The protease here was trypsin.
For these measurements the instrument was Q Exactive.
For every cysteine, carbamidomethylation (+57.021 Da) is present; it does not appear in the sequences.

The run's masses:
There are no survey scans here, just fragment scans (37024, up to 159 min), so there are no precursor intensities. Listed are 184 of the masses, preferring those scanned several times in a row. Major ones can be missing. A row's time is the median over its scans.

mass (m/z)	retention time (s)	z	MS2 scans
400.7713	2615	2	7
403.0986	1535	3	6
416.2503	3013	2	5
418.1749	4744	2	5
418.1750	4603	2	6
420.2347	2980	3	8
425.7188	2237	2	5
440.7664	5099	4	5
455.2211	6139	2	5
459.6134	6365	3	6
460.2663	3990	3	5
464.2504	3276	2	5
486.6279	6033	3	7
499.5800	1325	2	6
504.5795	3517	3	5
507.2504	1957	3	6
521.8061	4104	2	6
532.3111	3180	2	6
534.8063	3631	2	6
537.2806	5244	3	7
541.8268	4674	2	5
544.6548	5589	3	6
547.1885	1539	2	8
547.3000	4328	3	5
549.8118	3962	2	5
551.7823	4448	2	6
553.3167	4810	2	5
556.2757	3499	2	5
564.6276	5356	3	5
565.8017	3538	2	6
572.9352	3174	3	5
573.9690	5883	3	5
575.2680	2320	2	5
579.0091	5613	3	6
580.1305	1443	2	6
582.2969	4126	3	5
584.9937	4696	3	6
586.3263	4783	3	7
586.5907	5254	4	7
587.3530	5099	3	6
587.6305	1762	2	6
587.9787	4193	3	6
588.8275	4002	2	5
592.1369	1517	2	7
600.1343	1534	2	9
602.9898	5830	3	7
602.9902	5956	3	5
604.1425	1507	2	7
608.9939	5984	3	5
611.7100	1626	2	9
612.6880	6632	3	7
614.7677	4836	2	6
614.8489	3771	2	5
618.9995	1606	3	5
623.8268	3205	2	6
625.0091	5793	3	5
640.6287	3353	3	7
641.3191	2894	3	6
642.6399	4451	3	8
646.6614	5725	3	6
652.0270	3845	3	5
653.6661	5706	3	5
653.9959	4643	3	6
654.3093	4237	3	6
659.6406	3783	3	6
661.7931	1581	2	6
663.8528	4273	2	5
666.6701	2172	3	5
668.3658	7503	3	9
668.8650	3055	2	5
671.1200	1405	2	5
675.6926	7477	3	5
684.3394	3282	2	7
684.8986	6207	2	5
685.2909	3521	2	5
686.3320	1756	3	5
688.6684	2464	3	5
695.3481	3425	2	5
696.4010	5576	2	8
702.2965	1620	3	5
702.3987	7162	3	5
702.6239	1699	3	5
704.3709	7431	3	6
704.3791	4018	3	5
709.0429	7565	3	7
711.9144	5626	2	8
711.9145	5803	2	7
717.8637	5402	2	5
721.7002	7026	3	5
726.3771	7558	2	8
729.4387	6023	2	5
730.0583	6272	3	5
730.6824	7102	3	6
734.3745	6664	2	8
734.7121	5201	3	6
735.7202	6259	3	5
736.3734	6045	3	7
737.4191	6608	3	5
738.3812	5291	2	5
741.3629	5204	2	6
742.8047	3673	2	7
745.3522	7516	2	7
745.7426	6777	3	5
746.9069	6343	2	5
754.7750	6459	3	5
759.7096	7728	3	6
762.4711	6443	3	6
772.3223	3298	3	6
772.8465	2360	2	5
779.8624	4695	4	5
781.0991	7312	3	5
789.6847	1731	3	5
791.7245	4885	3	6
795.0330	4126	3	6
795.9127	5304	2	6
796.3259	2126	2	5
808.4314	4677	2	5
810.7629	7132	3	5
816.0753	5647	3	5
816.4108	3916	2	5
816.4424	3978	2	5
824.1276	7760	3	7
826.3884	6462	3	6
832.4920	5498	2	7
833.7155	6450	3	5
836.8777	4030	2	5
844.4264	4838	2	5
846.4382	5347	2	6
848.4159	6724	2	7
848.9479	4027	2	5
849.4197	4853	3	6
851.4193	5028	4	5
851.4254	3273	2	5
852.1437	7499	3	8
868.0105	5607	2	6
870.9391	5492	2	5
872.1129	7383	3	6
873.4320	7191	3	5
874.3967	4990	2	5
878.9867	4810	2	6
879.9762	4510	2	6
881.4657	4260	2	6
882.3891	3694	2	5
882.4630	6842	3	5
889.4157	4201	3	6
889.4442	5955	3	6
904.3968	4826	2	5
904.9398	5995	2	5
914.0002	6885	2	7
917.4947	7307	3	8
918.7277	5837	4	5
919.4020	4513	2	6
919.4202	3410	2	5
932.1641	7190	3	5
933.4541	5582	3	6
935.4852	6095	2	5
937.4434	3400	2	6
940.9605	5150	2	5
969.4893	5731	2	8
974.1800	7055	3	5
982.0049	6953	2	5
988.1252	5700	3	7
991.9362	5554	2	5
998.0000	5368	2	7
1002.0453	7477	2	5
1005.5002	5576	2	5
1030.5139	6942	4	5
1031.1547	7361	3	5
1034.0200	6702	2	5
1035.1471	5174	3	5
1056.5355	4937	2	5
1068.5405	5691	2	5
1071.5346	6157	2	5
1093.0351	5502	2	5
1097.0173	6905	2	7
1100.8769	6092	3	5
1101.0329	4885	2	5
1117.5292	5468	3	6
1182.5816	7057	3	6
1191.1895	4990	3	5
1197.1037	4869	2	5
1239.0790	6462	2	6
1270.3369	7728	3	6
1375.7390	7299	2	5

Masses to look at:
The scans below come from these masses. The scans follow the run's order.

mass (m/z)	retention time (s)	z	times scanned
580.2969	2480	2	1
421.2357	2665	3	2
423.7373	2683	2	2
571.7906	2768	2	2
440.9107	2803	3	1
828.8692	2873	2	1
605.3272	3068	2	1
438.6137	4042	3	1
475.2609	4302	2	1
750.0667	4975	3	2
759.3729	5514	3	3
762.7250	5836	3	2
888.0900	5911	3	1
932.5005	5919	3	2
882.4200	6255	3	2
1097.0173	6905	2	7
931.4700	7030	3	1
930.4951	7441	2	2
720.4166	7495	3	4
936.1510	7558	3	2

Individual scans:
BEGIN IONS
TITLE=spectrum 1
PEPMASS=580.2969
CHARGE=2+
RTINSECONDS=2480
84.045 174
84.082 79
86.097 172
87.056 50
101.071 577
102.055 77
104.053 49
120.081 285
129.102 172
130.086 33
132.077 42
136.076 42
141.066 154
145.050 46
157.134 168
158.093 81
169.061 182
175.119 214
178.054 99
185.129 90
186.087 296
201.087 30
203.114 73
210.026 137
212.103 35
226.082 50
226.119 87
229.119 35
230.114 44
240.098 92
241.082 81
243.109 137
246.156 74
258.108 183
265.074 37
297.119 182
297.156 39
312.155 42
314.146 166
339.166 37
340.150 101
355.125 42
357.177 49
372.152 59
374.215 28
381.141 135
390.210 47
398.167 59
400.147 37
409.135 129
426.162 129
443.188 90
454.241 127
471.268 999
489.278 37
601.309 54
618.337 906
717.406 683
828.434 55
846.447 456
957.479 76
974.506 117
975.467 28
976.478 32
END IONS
Call: ANQEVFPQAR
Estimated probability: 99%
Ion assignments:
471.268,y4
618.337,y5
717.406,y6
101.071,imm. Q
846.447,y7
186.087,b2
120.081,imm. F
175.119,y1
258.108,internal QE
297.119,b3-NH3
169.061,b2-NH3
84.045,imm. E-H2O
314.146,b3
243.109,internal NQ
426.162,b4-NH3
454.241,y4-NH3
974.506,y8
240.098,internal QE-H2O
443.188,b4
226.119,internal PQ
158.093,a2
102.055,imm. E
957.479,y8-NH3
246.156,y2
372.152,internal NQE
828.434,y7-H2O
601.309,y5-NH3
87.056,imm. N
357.177,internal QEV
230.114,internal QE-CO
297.156,internal PQA
339.166,internal QEV-H2O
229.119,internal EV
374.215,y3

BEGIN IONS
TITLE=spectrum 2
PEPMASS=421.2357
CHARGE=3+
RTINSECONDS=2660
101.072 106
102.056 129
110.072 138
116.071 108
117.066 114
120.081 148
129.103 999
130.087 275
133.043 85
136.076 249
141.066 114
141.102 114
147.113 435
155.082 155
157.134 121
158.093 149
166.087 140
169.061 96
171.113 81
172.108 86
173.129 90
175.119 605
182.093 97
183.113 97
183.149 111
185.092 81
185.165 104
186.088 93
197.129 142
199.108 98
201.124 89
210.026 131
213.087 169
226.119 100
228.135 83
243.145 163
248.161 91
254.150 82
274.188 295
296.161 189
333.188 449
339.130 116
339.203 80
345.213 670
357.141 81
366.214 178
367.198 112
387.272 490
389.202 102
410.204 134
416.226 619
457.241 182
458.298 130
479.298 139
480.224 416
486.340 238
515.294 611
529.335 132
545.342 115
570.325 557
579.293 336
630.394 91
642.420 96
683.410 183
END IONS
Call: NKVDLIVM(+15.99)GTR
Estimated probability: 99%
Ion assignments:
416.226,y4-CH4SO
515.294,y5-CH4SO
175.119,y1
570.325,b5
333.188,y3
480.224,y4
579.293,y5
683.410,b6
457.241,b4
243.145,b2
158.093,y1-NH3
226.119,b2-NH3

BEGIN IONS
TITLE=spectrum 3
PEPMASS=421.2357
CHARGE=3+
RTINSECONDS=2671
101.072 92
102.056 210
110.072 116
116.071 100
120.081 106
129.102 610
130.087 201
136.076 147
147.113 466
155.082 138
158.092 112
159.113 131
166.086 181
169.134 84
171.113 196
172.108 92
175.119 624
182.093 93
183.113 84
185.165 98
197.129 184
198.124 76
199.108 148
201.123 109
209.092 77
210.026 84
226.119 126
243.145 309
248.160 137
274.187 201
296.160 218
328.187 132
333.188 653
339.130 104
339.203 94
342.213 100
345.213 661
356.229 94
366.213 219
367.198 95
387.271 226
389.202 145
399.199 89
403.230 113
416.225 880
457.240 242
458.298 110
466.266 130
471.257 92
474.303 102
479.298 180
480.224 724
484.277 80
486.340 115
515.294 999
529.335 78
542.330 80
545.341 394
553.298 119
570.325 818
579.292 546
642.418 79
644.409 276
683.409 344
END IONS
Same precursor as scan 2 and at about the same time. Shared peaks include that scan's b2, b4, b5, b6, y1, y3, y4 and y5.
Call: NKVDLIVM(+15.99)GTR
Estimated probability: 99%
Ion assignments:
515.294,y5-CH4SO
416.225,y4-CH4SO
570.325,b5
480.224,y4
333.188,y3
175.119,y1
579.292,y5
683.409,b6
243.145,b2
457.240,b4
328.187,internal VDL
226.119,b2-NH3
553.298,b5-NH3
403.230,y7^2+
158.092,y1-NH3
342.213,b3
542.330,a5

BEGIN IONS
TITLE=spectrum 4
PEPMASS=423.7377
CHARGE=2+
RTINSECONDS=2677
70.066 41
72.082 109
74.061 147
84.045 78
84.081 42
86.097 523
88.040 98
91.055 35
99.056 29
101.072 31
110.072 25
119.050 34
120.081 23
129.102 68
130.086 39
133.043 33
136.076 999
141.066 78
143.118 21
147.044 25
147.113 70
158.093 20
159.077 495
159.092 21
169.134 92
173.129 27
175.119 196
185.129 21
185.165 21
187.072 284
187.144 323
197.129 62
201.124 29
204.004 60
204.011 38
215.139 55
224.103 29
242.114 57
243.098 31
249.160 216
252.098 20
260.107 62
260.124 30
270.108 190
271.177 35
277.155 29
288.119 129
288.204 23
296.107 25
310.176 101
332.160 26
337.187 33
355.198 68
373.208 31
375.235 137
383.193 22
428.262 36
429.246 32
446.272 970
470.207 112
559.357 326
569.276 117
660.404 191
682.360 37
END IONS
Call: DATIASLR
Estimated probability: 95%
Ion assignments:
446.272,y4
86.097,imm. L/I
159.077,a2
559.357,y5
187.144,internal TI-CO
187.072,b2
175.119,y1
660.404,y6
270.108,b3-H2O
74.061,imm. T
375.235,y3
288.119,b3
88.040,a1
197.129,internal TI-H2O
215.139,internal TI
428.262,y4-H2O
271.177,y2-NH3
429.246,y4-NH3
373.208,internal TIAS
260.124,a3
201.124,internal SL
173.129,internal SL-CO
288.204,y2
383.193,b4-H2O
185.129,internal IA
158.093,y1-NH3

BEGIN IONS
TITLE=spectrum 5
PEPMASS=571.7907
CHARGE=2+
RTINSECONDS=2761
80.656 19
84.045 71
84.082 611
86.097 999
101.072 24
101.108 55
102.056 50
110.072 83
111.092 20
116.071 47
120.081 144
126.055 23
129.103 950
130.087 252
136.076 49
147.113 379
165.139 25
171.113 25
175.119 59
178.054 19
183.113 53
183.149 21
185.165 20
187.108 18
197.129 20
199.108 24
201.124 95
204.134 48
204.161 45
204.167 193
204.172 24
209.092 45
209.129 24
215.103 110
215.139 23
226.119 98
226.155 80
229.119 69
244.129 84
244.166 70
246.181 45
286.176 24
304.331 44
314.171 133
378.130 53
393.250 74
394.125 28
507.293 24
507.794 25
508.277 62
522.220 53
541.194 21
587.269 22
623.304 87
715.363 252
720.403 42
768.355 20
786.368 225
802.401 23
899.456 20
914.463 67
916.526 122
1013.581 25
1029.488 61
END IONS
Call: IDKYDDFVK
Estimated probability: 99%
Ion assignments:
86.097,imm. L/I
129.103,y1-H2O
84.082,imm. K-NH3
147.113,y1
130.087,y1-NH3
786.368,y6
120.081,imm. F
201.124,a2
623.304,y5
393.250,y3
229.119,b2
914.463,y7
508.277,y4
1029.488,y8
101.108,imm. K
378.130,internal DDF
522.220,internal DKYD
136.076,imm. Y
246.181,y2
394.125,internal YDD
541.194,internal YDDF
768.355,y6-H2O

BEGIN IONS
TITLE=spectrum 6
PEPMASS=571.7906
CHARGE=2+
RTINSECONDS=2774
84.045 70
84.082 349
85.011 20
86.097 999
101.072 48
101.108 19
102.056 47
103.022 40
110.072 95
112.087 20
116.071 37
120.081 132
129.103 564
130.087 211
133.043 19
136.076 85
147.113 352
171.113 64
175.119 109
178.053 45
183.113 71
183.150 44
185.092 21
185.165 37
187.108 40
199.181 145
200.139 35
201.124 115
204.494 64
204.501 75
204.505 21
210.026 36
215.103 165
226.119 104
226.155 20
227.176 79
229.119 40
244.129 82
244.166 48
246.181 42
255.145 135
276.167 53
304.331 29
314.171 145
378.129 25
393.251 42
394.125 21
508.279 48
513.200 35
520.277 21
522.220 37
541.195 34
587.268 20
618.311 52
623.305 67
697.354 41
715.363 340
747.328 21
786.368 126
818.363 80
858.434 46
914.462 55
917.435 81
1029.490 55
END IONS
Same precursor as scan 5 and at about the same time. Shared peaks include scan 5's y1, y2, y3, y4, y5, y6, y7 and y8.
Call: IDKYDDFVK
Estimated probability: 99%
Ion assignments:
86.097,imm. L/I
129.103,y1-H2O
147.113,y1
84.082,imm. K-NH3
130.087,y1-NH3
120.081,imm. F
786.368,y6
201.124,a2
136.076,imm. Y
623.305,y5
1029.490,y8
914.462,y7
508.279,y4
393.251,y3
246.181,y2
229.119,b2
522.220,internal DKYD
541.195,internal YDDF
378.129,internal DDF
520.277,b4
394.125,internal YDD
101.108,imm. K

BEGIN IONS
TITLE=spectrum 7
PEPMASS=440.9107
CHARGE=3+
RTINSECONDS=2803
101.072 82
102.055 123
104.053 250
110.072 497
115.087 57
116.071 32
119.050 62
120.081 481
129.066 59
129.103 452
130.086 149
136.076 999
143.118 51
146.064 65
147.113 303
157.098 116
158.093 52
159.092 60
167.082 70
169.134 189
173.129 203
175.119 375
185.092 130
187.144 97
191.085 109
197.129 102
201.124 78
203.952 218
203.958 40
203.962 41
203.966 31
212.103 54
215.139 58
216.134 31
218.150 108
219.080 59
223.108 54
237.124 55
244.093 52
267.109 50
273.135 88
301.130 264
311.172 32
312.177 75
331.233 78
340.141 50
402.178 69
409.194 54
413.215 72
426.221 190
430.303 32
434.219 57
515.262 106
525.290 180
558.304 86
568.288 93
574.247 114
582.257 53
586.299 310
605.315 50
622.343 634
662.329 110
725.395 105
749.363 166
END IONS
Call: HYTIAIPVNHR
Estimated probability: 99%
Ion assignments:
136.076,imm. Y
622.343,y5
110.072,imm. H
175.119,y1
586.299,b5
301.130,b2
426.221,y3
169.134,internal PV-CO
525.290,y4
515.262,b4
197.129,internal PV
187.144,internal TI-CO
568.288,b5-H2O
273.135,a2
558.304,a5
312.177,y2
402.178,b3
215.139,internal TI
409.194,y3-NH3
158.093,y1-NH3
605.315,y5-NH3
311.172,internal PVN

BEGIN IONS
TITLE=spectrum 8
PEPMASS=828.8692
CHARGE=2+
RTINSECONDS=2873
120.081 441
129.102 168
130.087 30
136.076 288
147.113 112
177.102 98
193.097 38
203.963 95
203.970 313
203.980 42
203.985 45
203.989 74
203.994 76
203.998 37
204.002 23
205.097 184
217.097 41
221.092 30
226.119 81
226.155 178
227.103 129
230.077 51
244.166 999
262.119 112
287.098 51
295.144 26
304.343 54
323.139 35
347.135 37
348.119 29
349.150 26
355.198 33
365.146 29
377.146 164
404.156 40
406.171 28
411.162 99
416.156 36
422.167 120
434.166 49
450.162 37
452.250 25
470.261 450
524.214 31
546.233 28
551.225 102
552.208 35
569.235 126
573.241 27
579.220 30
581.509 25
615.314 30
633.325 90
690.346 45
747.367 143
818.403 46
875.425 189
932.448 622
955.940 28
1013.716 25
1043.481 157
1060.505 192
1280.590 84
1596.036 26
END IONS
Call: FGGDGYQGGAGGYPEPK
Estimated probability: 99%
Ion assignments:
244.166,y2
932.448,y10
470.261,y4
120.081,imm. F
136.076,imm. Y
1060.505,y11
875.425,y9
205.097,b2
226.155,y2-H2O
129.102,y1-H2O
377.146,b4
1043.481,y11-NH3
747.367,y7
227.103,internal PE
147.113,y1
262.119,b3
177.102,a2
633.325,y5
1280.590,y13
287.098,internal GGDG
230.077,internal GGD
434.166,b5
818.403,y8
690.346,y6
193.097,internal GY-CO
416.156,b5-H2O
355.198,y3-H2O
615.314,y5-H2O
221.092,internal GY
130.087,y1-NH3
579.220,b6-H2O
406.171,a5
349.150,a4
452.250,y4-H2O

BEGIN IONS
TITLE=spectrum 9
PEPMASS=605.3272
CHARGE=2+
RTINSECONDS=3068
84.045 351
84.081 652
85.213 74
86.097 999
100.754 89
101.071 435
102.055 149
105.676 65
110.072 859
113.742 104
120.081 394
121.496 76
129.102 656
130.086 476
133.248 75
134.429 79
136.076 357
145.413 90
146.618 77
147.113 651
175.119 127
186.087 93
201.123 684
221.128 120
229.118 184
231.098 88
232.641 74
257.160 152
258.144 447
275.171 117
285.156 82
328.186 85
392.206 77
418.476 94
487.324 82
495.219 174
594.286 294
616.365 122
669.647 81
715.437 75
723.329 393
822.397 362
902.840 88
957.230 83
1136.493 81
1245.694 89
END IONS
Call: DLEHVEVLQK
Estimated probability: 99%
Ion assignments:
86.097,imm. L/I
110.072,imm. H
201.123,a2
129.102,y1-H2O
84.081,imm. K-NH3
147.113,y1
130.086,y1-NH3
258.144,y2-NH3
101.071,imm. Q
723.329,b6
822.397,b7
84.045,imm. E-H2O
594.286,b5
229.118,b2
495.219,b4
257.160,y2-H2O
102.055,imm. E
616.365,y5
275.171,y2
328.186,internal VEV
487.324,y4
715.437,y6

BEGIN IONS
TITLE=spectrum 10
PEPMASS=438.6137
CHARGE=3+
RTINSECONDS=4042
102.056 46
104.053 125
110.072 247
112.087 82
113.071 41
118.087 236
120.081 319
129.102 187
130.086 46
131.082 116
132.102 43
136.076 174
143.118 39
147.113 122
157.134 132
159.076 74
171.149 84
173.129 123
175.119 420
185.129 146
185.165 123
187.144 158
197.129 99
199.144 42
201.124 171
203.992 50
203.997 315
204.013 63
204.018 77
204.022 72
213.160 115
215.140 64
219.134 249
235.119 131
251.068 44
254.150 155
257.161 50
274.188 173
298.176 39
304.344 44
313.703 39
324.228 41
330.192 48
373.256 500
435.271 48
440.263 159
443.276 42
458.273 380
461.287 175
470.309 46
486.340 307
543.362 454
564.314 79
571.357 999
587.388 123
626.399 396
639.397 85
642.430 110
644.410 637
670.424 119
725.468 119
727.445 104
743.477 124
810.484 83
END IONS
Call: unidentified

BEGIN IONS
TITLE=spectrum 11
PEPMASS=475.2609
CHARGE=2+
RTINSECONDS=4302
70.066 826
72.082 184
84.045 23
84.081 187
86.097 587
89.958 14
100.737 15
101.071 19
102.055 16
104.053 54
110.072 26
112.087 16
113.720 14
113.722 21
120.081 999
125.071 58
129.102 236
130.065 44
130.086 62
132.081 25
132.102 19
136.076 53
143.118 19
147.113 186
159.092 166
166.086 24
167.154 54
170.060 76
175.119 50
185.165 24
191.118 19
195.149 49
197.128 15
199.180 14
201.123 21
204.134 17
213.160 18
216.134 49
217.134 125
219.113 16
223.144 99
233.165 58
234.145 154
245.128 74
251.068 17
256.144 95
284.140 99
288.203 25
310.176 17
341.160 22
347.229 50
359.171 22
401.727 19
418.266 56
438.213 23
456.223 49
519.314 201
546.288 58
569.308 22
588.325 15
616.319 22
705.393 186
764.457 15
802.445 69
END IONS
Call: FPWTALSK
Estimated probability: 99%
Ion assignments:
120.081,imm. F
70.066,imm. P
86.097,imm. L/I
129.102,y1-H2O
519.314,y5
84.081,imm. K-NH3
147.113,y1
705.393,y6
159.092,imm. W
234.145,y2
217.134,a2
284.140,internal PW
256.144,internal PW-CO
245.128,b2
802.445,y7
130.086,y1-NH3
418.266,y4
347.229,y3
216.134,y2-H2O
456.223,internal PWTA
359.171,internal WTA
341.160,internal WTA-H2O
569.308,internal PWTAL
201.123,y4-NH3^2+
401.727,y7^2+

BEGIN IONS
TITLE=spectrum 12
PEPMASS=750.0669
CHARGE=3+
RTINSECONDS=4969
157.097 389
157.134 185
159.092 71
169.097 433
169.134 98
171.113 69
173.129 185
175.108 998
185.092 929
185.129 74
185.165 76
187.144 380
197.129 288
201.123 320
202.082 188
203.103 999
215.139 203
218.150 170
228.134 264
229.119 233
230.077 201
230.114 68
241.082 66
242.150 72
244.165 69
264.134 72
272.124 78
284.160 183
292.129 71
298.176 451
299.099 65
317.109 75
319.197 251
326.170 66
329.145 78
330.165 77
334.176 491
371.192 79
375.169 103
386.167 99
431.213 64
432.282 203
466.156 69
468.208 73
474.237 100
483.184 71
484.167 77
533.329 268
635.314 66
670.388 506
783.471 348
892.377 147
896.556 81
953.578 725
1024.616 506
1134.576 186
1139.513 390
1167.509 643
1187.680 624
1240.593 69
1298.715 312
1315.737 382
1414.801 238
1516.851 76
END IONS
Call: TTLDNSTTVQYAGLIHTLTAK
Estimated probability: 99%
Ion assignments:
203.103,b2
175.108,a2
185.092,b2-H2O
953.578,y9
1187.680,y11
670.388,y6
1024.616,y10
298.176,b3-H2O
1315.737,y12
187.144,internal TL-CO
783.471,y7
201.123,y2-NH3
1298.715,y12-NH3
197.129,internal TL-H2O
533.329,y5
228.134,internal VQ
319.197,y3
1414.801,y13
229.119,internal LD
215.139,internal TL
432.282,y4
230.077,internal DN
202.082,internal NS
218.150,y2
896.556,y8
330.165,internal TLD
317.109,internal DNS
242.150,internal AGL
264.134,internal QY-CO
292.129,internal QY
171.113,internal GL
299.099,internal DNS-H2O
431.213,b4

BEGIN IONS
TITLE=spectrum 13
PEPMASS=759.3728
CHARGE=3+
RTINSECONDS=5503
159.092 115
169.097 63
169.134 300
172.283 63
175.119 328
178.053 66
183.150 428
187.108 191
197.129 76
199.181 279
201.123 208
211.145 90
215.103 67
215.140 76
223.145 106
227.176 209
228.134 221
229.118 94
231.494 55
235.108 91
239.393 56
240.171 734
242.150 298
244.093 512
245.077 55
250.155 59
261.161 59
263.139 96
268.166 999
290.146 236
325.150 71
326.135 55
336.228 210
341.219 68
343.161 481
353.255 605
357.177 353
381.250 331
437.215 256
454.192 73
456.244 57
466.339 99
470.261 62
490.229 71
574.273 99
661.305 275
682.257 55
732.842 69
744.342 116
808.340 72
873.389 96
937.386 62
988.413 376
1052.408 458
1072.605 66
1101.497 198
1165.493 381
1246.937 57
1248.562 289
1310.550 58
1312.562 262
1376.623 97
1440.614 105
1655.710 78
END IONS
Call: GPILLQDVQFLDEM(+15.99)SHFDR
Estimated probability: 99%
Ion assignments:
268.166,b3
240.171,a3
353.255,a4
343.161,internal QDV
1052.408,y8
1165.493,y9
988.413,y8-CH4SO
357.177,internal LQD
381.250,b4
175.119,y1
1248.562,y10-CH4SO
661.305,y5
1312.562,y10
437.215,y3
290.146,y2
1101.497,y9-CH4SO
744.342,y6-CH4SO
1440.614,y11
574.273,y4
1376.623,y11-CH4SO
873.389,y7-CH4SO
808.340,y6
490.229,internal DVQF
937.386,y7
470.261,internal LLQD
250.155,b3-H2O
456.244,internal LQDV

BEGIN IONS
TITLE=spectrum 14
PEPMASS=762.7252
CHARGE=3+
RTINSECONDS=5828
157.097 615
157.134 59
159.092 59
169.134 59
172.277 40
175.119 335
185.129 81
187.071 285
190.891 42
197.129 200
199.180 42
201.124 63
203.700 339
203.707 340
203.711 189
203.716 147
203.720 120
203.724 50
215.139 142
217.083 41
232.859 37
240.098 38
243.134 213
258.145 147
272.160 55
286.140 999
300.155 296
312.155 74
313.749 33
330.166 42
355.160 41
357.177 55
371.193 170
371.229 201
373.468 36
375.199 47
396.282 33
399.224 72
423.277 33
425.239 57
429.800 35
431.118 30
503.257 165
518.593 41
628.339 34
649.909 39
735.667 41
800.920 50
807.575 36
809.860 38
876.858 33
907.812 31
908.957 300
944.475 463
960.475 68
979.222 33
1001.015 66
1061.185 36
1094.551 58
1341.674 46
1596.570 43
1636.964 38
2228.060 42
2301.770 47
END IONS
Call: VGEIASELEELRSQLEQAER
Estimated probability: 90%
Ion assignments:
286.140,b3
157.097,b2
944.475,y16^2+
175.119,y1
908.957,y15^2+
300.155,internal GEI
187.071,internal GE
243.134,internal EI
371.229,a4
371.193,internal QLE
503.257,y4
258.145,a3
215.139,internal EI-CO
185.129,internal IA
312.155,internal SEL-H2O
399.224,b4
960.475,y8
1001.015,y17^2+
157.134,internal IA-CO
272.160,internal IAS
800.920,y13^2+
375.199,y3
1341.674,y11-NH3
330.166,internal SEL
217.083,internal SE

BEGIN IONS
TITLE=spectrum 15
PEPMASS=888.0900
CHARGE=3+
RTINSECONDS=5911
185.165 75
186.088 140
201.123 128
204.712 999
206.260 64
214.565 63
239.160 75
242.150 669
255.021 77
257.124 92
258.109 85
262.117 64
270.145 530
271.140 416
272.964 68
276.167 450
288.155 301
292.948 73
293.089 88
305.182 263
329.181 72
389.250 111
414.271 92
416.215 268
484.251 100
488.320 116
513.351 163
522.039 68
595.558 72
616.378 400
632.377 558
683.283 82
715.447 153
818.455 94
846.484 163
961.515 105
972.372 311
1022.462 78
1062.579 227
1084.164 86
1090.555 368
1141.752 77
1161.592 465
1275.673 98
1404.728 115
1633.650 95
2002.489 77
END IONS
Call: SSLQPPASM(+15.99)ENNDIAEDMVQVLTR at M+1
Estimated probability: 70%
Other contenders: SSLQP(+15.99)PASMENNDIAEDMVQVLTR at M+1 (10%); SSLQPP(+15.99)ASMENNDIAEDMVQVLTR at M+1 (10%)
The doubt is over which residue is modified.
Ion assignments for the first candidate:
270.145,b3-H2O
1161.592,y10
276.167,y2
616.378,y5
1090.555,y9
288.155,b3
416.215,b4
846.484,y7
715.447,y6
488.320,y4
389.250,y3
961.515,y8
329.181,internal SLQ

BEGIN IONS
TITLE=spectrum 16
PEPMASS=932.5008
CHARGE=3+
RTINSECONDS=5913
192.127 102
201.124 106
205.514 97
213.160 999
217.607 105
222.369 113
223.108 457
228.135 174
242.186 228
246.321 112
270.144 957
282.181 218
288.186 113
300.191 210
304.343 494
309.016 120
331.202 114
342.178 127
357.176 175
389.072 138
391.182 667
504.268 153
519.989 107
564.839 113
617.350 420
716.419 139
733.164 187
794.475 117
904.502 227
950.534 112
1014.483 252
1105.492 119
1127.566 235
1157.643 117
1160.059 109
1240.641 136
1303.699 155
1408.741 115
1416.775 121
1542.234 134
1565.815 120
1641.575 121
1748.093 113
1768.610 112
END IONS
Call: IVSYNGELLLQGVHDNVDIVLLKDE
Estimated probability: 90%
Ion assignments:
213.160,b2
391.182,y3
617.350,y5
282.181,b3-H2O
300.191,b3
504.268,y4
716.419,y6
1565.815,y14
1157.643,y10

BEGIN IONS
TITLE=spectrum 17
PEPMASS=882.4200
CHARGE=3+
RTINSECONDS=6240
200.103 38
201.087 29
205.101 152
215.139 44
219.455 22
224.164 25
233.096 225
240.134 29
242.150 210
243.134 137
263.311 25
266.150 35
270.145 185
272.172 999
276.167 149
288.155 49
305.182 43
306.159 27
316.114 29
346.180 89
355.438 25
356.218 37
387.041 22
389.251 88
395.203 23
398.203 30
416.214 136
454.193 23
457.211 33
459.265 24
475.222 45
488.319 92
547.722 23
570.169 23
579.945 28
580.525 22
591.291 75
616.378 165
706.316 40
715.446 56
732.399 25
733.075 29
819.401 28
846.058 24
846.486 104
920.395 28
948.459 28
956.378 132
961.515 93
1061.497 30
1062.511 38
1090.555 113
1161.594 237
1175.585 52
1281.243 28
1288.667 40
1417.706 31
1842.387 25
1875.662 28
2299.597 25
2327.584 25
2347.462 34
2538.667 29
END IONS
Call: SSLQPPASMENNDIAEDMVQVLTR
Estimated probability: 90%
Ion assignments:
1161.594,y10
270.145,b3-H2O
616.378,y5
276.167,y2
416.214,b4
1090.555,y9
846.486,y7
961.515,y8
488.319,y4
389.251,y3
715.446,y6
288.155,b3
266.150,internal PPA
398.203,b4-H2O
316.114,internal AED

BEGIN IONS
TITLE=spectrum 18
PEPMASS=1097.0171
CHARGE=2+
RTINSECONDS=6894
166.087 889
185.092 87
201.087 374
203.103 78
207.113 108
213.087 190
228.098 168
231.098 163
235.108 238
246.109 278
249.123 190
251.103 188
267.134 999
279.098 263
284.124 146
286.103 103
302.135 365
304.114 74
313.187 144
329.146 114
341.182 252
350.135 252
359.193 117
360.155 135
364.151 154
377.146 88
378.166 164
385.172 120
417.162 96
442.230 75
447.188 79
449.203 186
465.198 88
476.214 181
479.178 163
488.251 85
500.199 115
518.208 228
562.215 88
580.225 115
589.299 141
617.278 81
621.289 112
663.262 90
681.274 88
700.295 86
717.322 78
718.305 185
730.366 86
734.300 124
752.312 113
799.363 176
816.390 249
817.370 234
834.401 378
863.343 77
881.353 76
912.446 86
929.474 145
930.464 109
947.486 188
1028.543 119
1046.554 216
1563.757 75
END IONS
Call: SGTIFDNVLVTDSVDYAETF
Estimated probability: 90%
Ion assignments:
267.134,y2
166.087,y1
834.401,b8
201.087,internal AE
302.135,internal DSV
246.109,b3
279.098,internal DY
341.182,b4-H2O
350.135,internal DYA
816.390,b8-H2O
235.108,internal YA
817.370,b8-NH3
1046.554,b10
213.087,internal ET-H2O
249.123,y2-H2O
251.103,internal DY-CO
947.486,b9
449.203,y4-H2O
718.305,b7-NH3
476.214,internal FDNV
228.098,b3-H2O
378.166,y3-H2O
231.098,internal ET
479.178,internal DYAE
364.151,internal YAE
284.124,internal DSV-H2O
929.474,b9-H2O
1028.543,b10-H2O
359.193,b4
329.146,internal DNV
621.289,b6
930.464,b9-NH3
207.113,internal YA-CO
286.103,internal TDS-H2O
417.162,internal DSVD
465.198,internal SVDY
377.146,internal FDN
488.251,b5-H2O
717.322,b7-H2O
203.103,internal ET-CO
442.230,internal DNVL
1563.757,b15
304.114,internal TDS

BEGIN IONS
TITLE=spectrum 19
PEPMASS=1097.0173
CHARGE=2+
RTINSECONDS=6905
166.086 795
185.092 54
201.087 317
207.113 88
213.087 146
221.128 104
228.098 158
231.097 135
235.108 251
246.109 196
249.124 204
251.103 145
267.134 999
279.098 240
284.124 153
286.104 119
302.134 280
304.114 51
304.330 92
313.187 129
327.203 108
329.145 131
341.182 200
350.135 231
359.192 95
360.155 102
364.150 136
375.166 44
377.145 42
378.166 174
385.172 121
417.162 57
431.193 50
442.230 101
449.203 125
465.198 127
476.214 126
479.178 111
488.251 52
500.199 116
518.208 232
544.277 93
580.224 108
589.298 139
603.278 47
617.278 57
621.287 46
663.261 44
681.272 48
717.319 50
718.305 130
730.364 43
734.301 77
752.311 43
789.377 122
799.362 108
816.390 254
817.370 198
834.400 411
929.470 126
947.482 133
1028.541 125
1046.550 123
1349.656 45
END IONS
Same precursor as scan 18 and at about the same time. Shared peaks include scan 18's b3, b4, b6, b8, b9, b10, y1 and y2.
Call: SGTIFDNVLVTDSVDYAETF
Estimated probability: 90%
Ion assignments:
267.134,y2
166.086,y1
834.400,b8
201.087,internal AE
302.134,internal DSV
816.390,b8-H2O
235.108,internal YA
279.098,internal DY
350.135,internal DYA
249.124,y2-H2O
341.182,b4-H2O
817.370,b8-NH3
246.109,b3
378.166,y3-H2O
228.098,b3-H2O
284.124,internal DSV-H2O
213.087,internal ET-H2O
251.103,internal DY-CO
364.150,internal YAE
231.097,internal ET
947.482,b9
329.145,internal DNV
718.305,b7-NH3
465.198,internal SVDY
929.470,b9-H2O
476.214,internal FDNV
1028.541,b10-H2O
449.203,y4-H2O
1046.550,b10
286.104,internal TDS-H2O
479.178,internal DYAE
327.203,internal NVL
442.230,internal DNVL
359.192,b4
207.113,internal YA-CO
417.162,internal DSVD
488.251,b5-H2O
304.114,internal TDS
717.319,b7-H2O
603.278,b6-H2O
621.287,b6
1349.656,b13
377.145,internal FDN

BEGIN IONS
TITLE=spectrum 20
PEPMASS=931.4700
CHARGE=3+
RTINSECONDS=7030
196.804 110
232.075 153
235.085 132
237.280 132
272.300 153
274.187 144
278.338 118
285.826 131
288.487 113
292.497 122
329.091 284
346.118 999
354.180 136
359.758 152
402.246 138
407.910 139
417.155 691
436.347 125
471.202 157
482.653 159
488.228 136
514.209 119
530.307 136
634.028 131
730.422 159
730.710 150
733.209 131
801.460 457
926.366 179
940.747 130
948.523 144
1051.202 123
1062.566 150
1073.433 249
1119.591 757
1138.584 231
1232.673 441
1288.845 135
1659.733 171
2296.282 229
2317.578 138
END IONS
Call: CGQAVSVSDFPLWLLGNFATVQQVR
Estimated probability: 90%
Ion assignments:
346.118,b3
1119.591,y10
417.155,b4
801.460,y7
1232.673,y11
329.091,b3-NH3
730.422,y6
1062.566,y9
274.187,y2
948.523,y8
402.246,y3
530.307,y4

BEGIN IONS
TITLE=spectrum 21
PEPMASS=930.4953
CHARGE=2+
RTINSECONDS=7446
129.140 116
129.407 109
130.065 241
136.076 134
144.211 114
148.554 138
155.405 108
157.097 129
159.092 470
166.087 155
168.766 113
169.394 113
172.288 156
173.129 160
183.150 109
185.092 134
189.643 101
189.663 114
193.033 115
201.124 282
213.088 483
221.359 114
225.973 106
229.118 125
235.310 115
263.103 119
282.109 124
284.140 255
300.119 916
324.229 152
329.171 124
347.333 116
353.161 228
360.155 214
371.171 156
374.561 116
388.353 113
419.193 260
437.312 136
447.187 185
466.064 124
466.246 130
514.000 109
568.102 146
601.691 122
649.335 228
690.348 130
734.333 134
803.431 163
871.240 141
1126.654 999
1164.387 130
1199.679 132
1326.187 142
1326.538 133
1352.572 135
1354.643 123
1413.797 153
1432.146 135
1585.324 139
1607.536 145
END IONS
Call: SPDFSSLPLIIEDWIK
Estimated probability: 90%
Ion assignments:
1126.654,y9
300.119,b3
159.092,imm. W
419.193,a4
360.155,internal PDF
447.187,b4
803.431,y6
1413.797,y12
324.229,internal LPL
437.312,internal LPLI
734.333,b7
185.092,b2
690.348,y5
157.097,a2
282.109,b3-H2O

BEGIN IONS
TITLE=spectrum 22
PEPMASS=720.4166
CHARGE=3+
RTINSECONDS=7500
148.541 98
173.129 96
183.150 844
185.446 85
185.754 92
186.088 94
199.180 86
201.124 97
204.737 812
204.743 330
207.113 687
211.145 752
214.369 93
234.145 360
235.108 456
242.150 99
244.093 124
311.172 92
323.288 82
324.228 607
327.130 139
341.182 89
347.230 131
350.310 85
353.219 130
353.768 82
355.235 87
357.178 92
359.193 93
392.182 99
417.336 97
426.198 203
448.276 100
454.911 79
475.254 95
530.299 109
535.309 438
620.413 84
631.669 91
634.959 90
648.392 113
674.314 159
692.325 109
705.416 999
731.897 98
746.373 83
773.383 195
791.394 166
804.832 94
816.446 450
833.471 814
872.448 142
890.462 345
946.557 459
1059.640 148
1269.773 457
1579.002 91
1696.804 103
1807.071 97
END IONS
Call: AYLDQTVVPILLQGLSTLSK
Estimated probability: 99%
Ion assignments:
705.416,y7
183.150,internal PI-CO
833.471,y8
211.145,internal PI
207.113,a2
324.228,internal PIL
946.557,y9
1269.773,y12
235.108,b2
816.446,y8-NH3
535.309,y5
234.145,y2
890.462,b8
773.383,b7-H2O
791.394,b7
674.314,b6-H2O
1059.640,y10
872.448,b8-H2O
347.230,y3
244.093,internal DQ
648.392,y6
692.325,b6
448.276,y4
392.182,internal YLD
242.150,internal LQ
201.124,internal TV
173.129,internal TV-CO
186.088,internal QG
359.193,internal GLST
357.178,internal LDQ
355.235,internal LLQ

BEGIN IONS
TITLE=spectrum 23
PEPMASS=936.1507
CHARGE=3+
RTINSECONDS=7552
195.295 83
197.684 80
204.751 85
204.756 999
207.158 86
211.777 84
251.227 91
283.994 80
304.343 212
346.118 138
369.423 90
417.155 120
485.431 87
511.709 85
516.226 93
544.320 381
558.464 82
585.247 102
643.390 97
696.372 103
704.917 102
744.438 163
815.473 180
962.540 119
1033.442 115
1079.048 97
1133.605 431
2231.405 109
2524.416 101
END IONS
Call: CGQAVSVSDFPLWLLGNFATVQQVR(+14.02)
Estimated probability: 35%
Ion assignments:
1133.605,y10
544.320,y4
815.473,y7
744.438,y6
346.118,b3
417.155,b4
962.540,y8
1033.442,b10-H2O
585.247,b6-H2O
643.390,y5
516.226,b5

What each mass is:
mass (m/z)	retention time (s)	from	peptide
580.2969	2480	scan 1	ANQEVFPQAR
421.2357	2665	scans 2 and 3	NKVDLIVM(+15.99)GTR
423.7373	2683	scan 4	DATIASLR
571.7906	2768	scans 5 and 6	IDKYDDFVK
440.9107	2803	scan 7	HYTIAIPVNHR
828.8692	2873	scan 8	FGGDGYQGGAGGYPEPK
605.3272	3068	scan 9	DLEHVEVLQK
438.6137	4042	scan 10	unassigned
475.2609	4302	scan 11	FPWTALSK
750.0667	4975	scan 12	TTLDNSTTVQYAGLIHTLTAK
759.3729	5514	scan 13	GPILLQDVQFLDEM(+15.99)SHFDR
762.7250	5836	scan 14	VGEIASELEELRSQLEQAER
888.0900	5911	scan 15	SSLQPPASM(+15.99)ENNDIAEDMVQVLTR at M+1 (site uncertain)
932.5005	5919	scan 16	IVSYNGELLLQGVHDNVDIVLLKDE
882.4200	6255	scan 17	SSLQPPASMENNDIAEDMVQVLTR
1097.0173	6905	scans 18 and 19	SGTIFDNVLVTDSVDYAETF
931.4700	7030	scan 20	CGQAVSVSDFPLWLLGNFATVQQVR
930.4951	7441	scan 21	SPDFSSLPLIIEDWIK
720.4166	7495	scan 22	AYLDQTVVPILLQGLSTLSK
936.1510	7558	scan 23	CGQAVSVSDFPLWLLGNFATVQQVR(+14.02) (only a guess)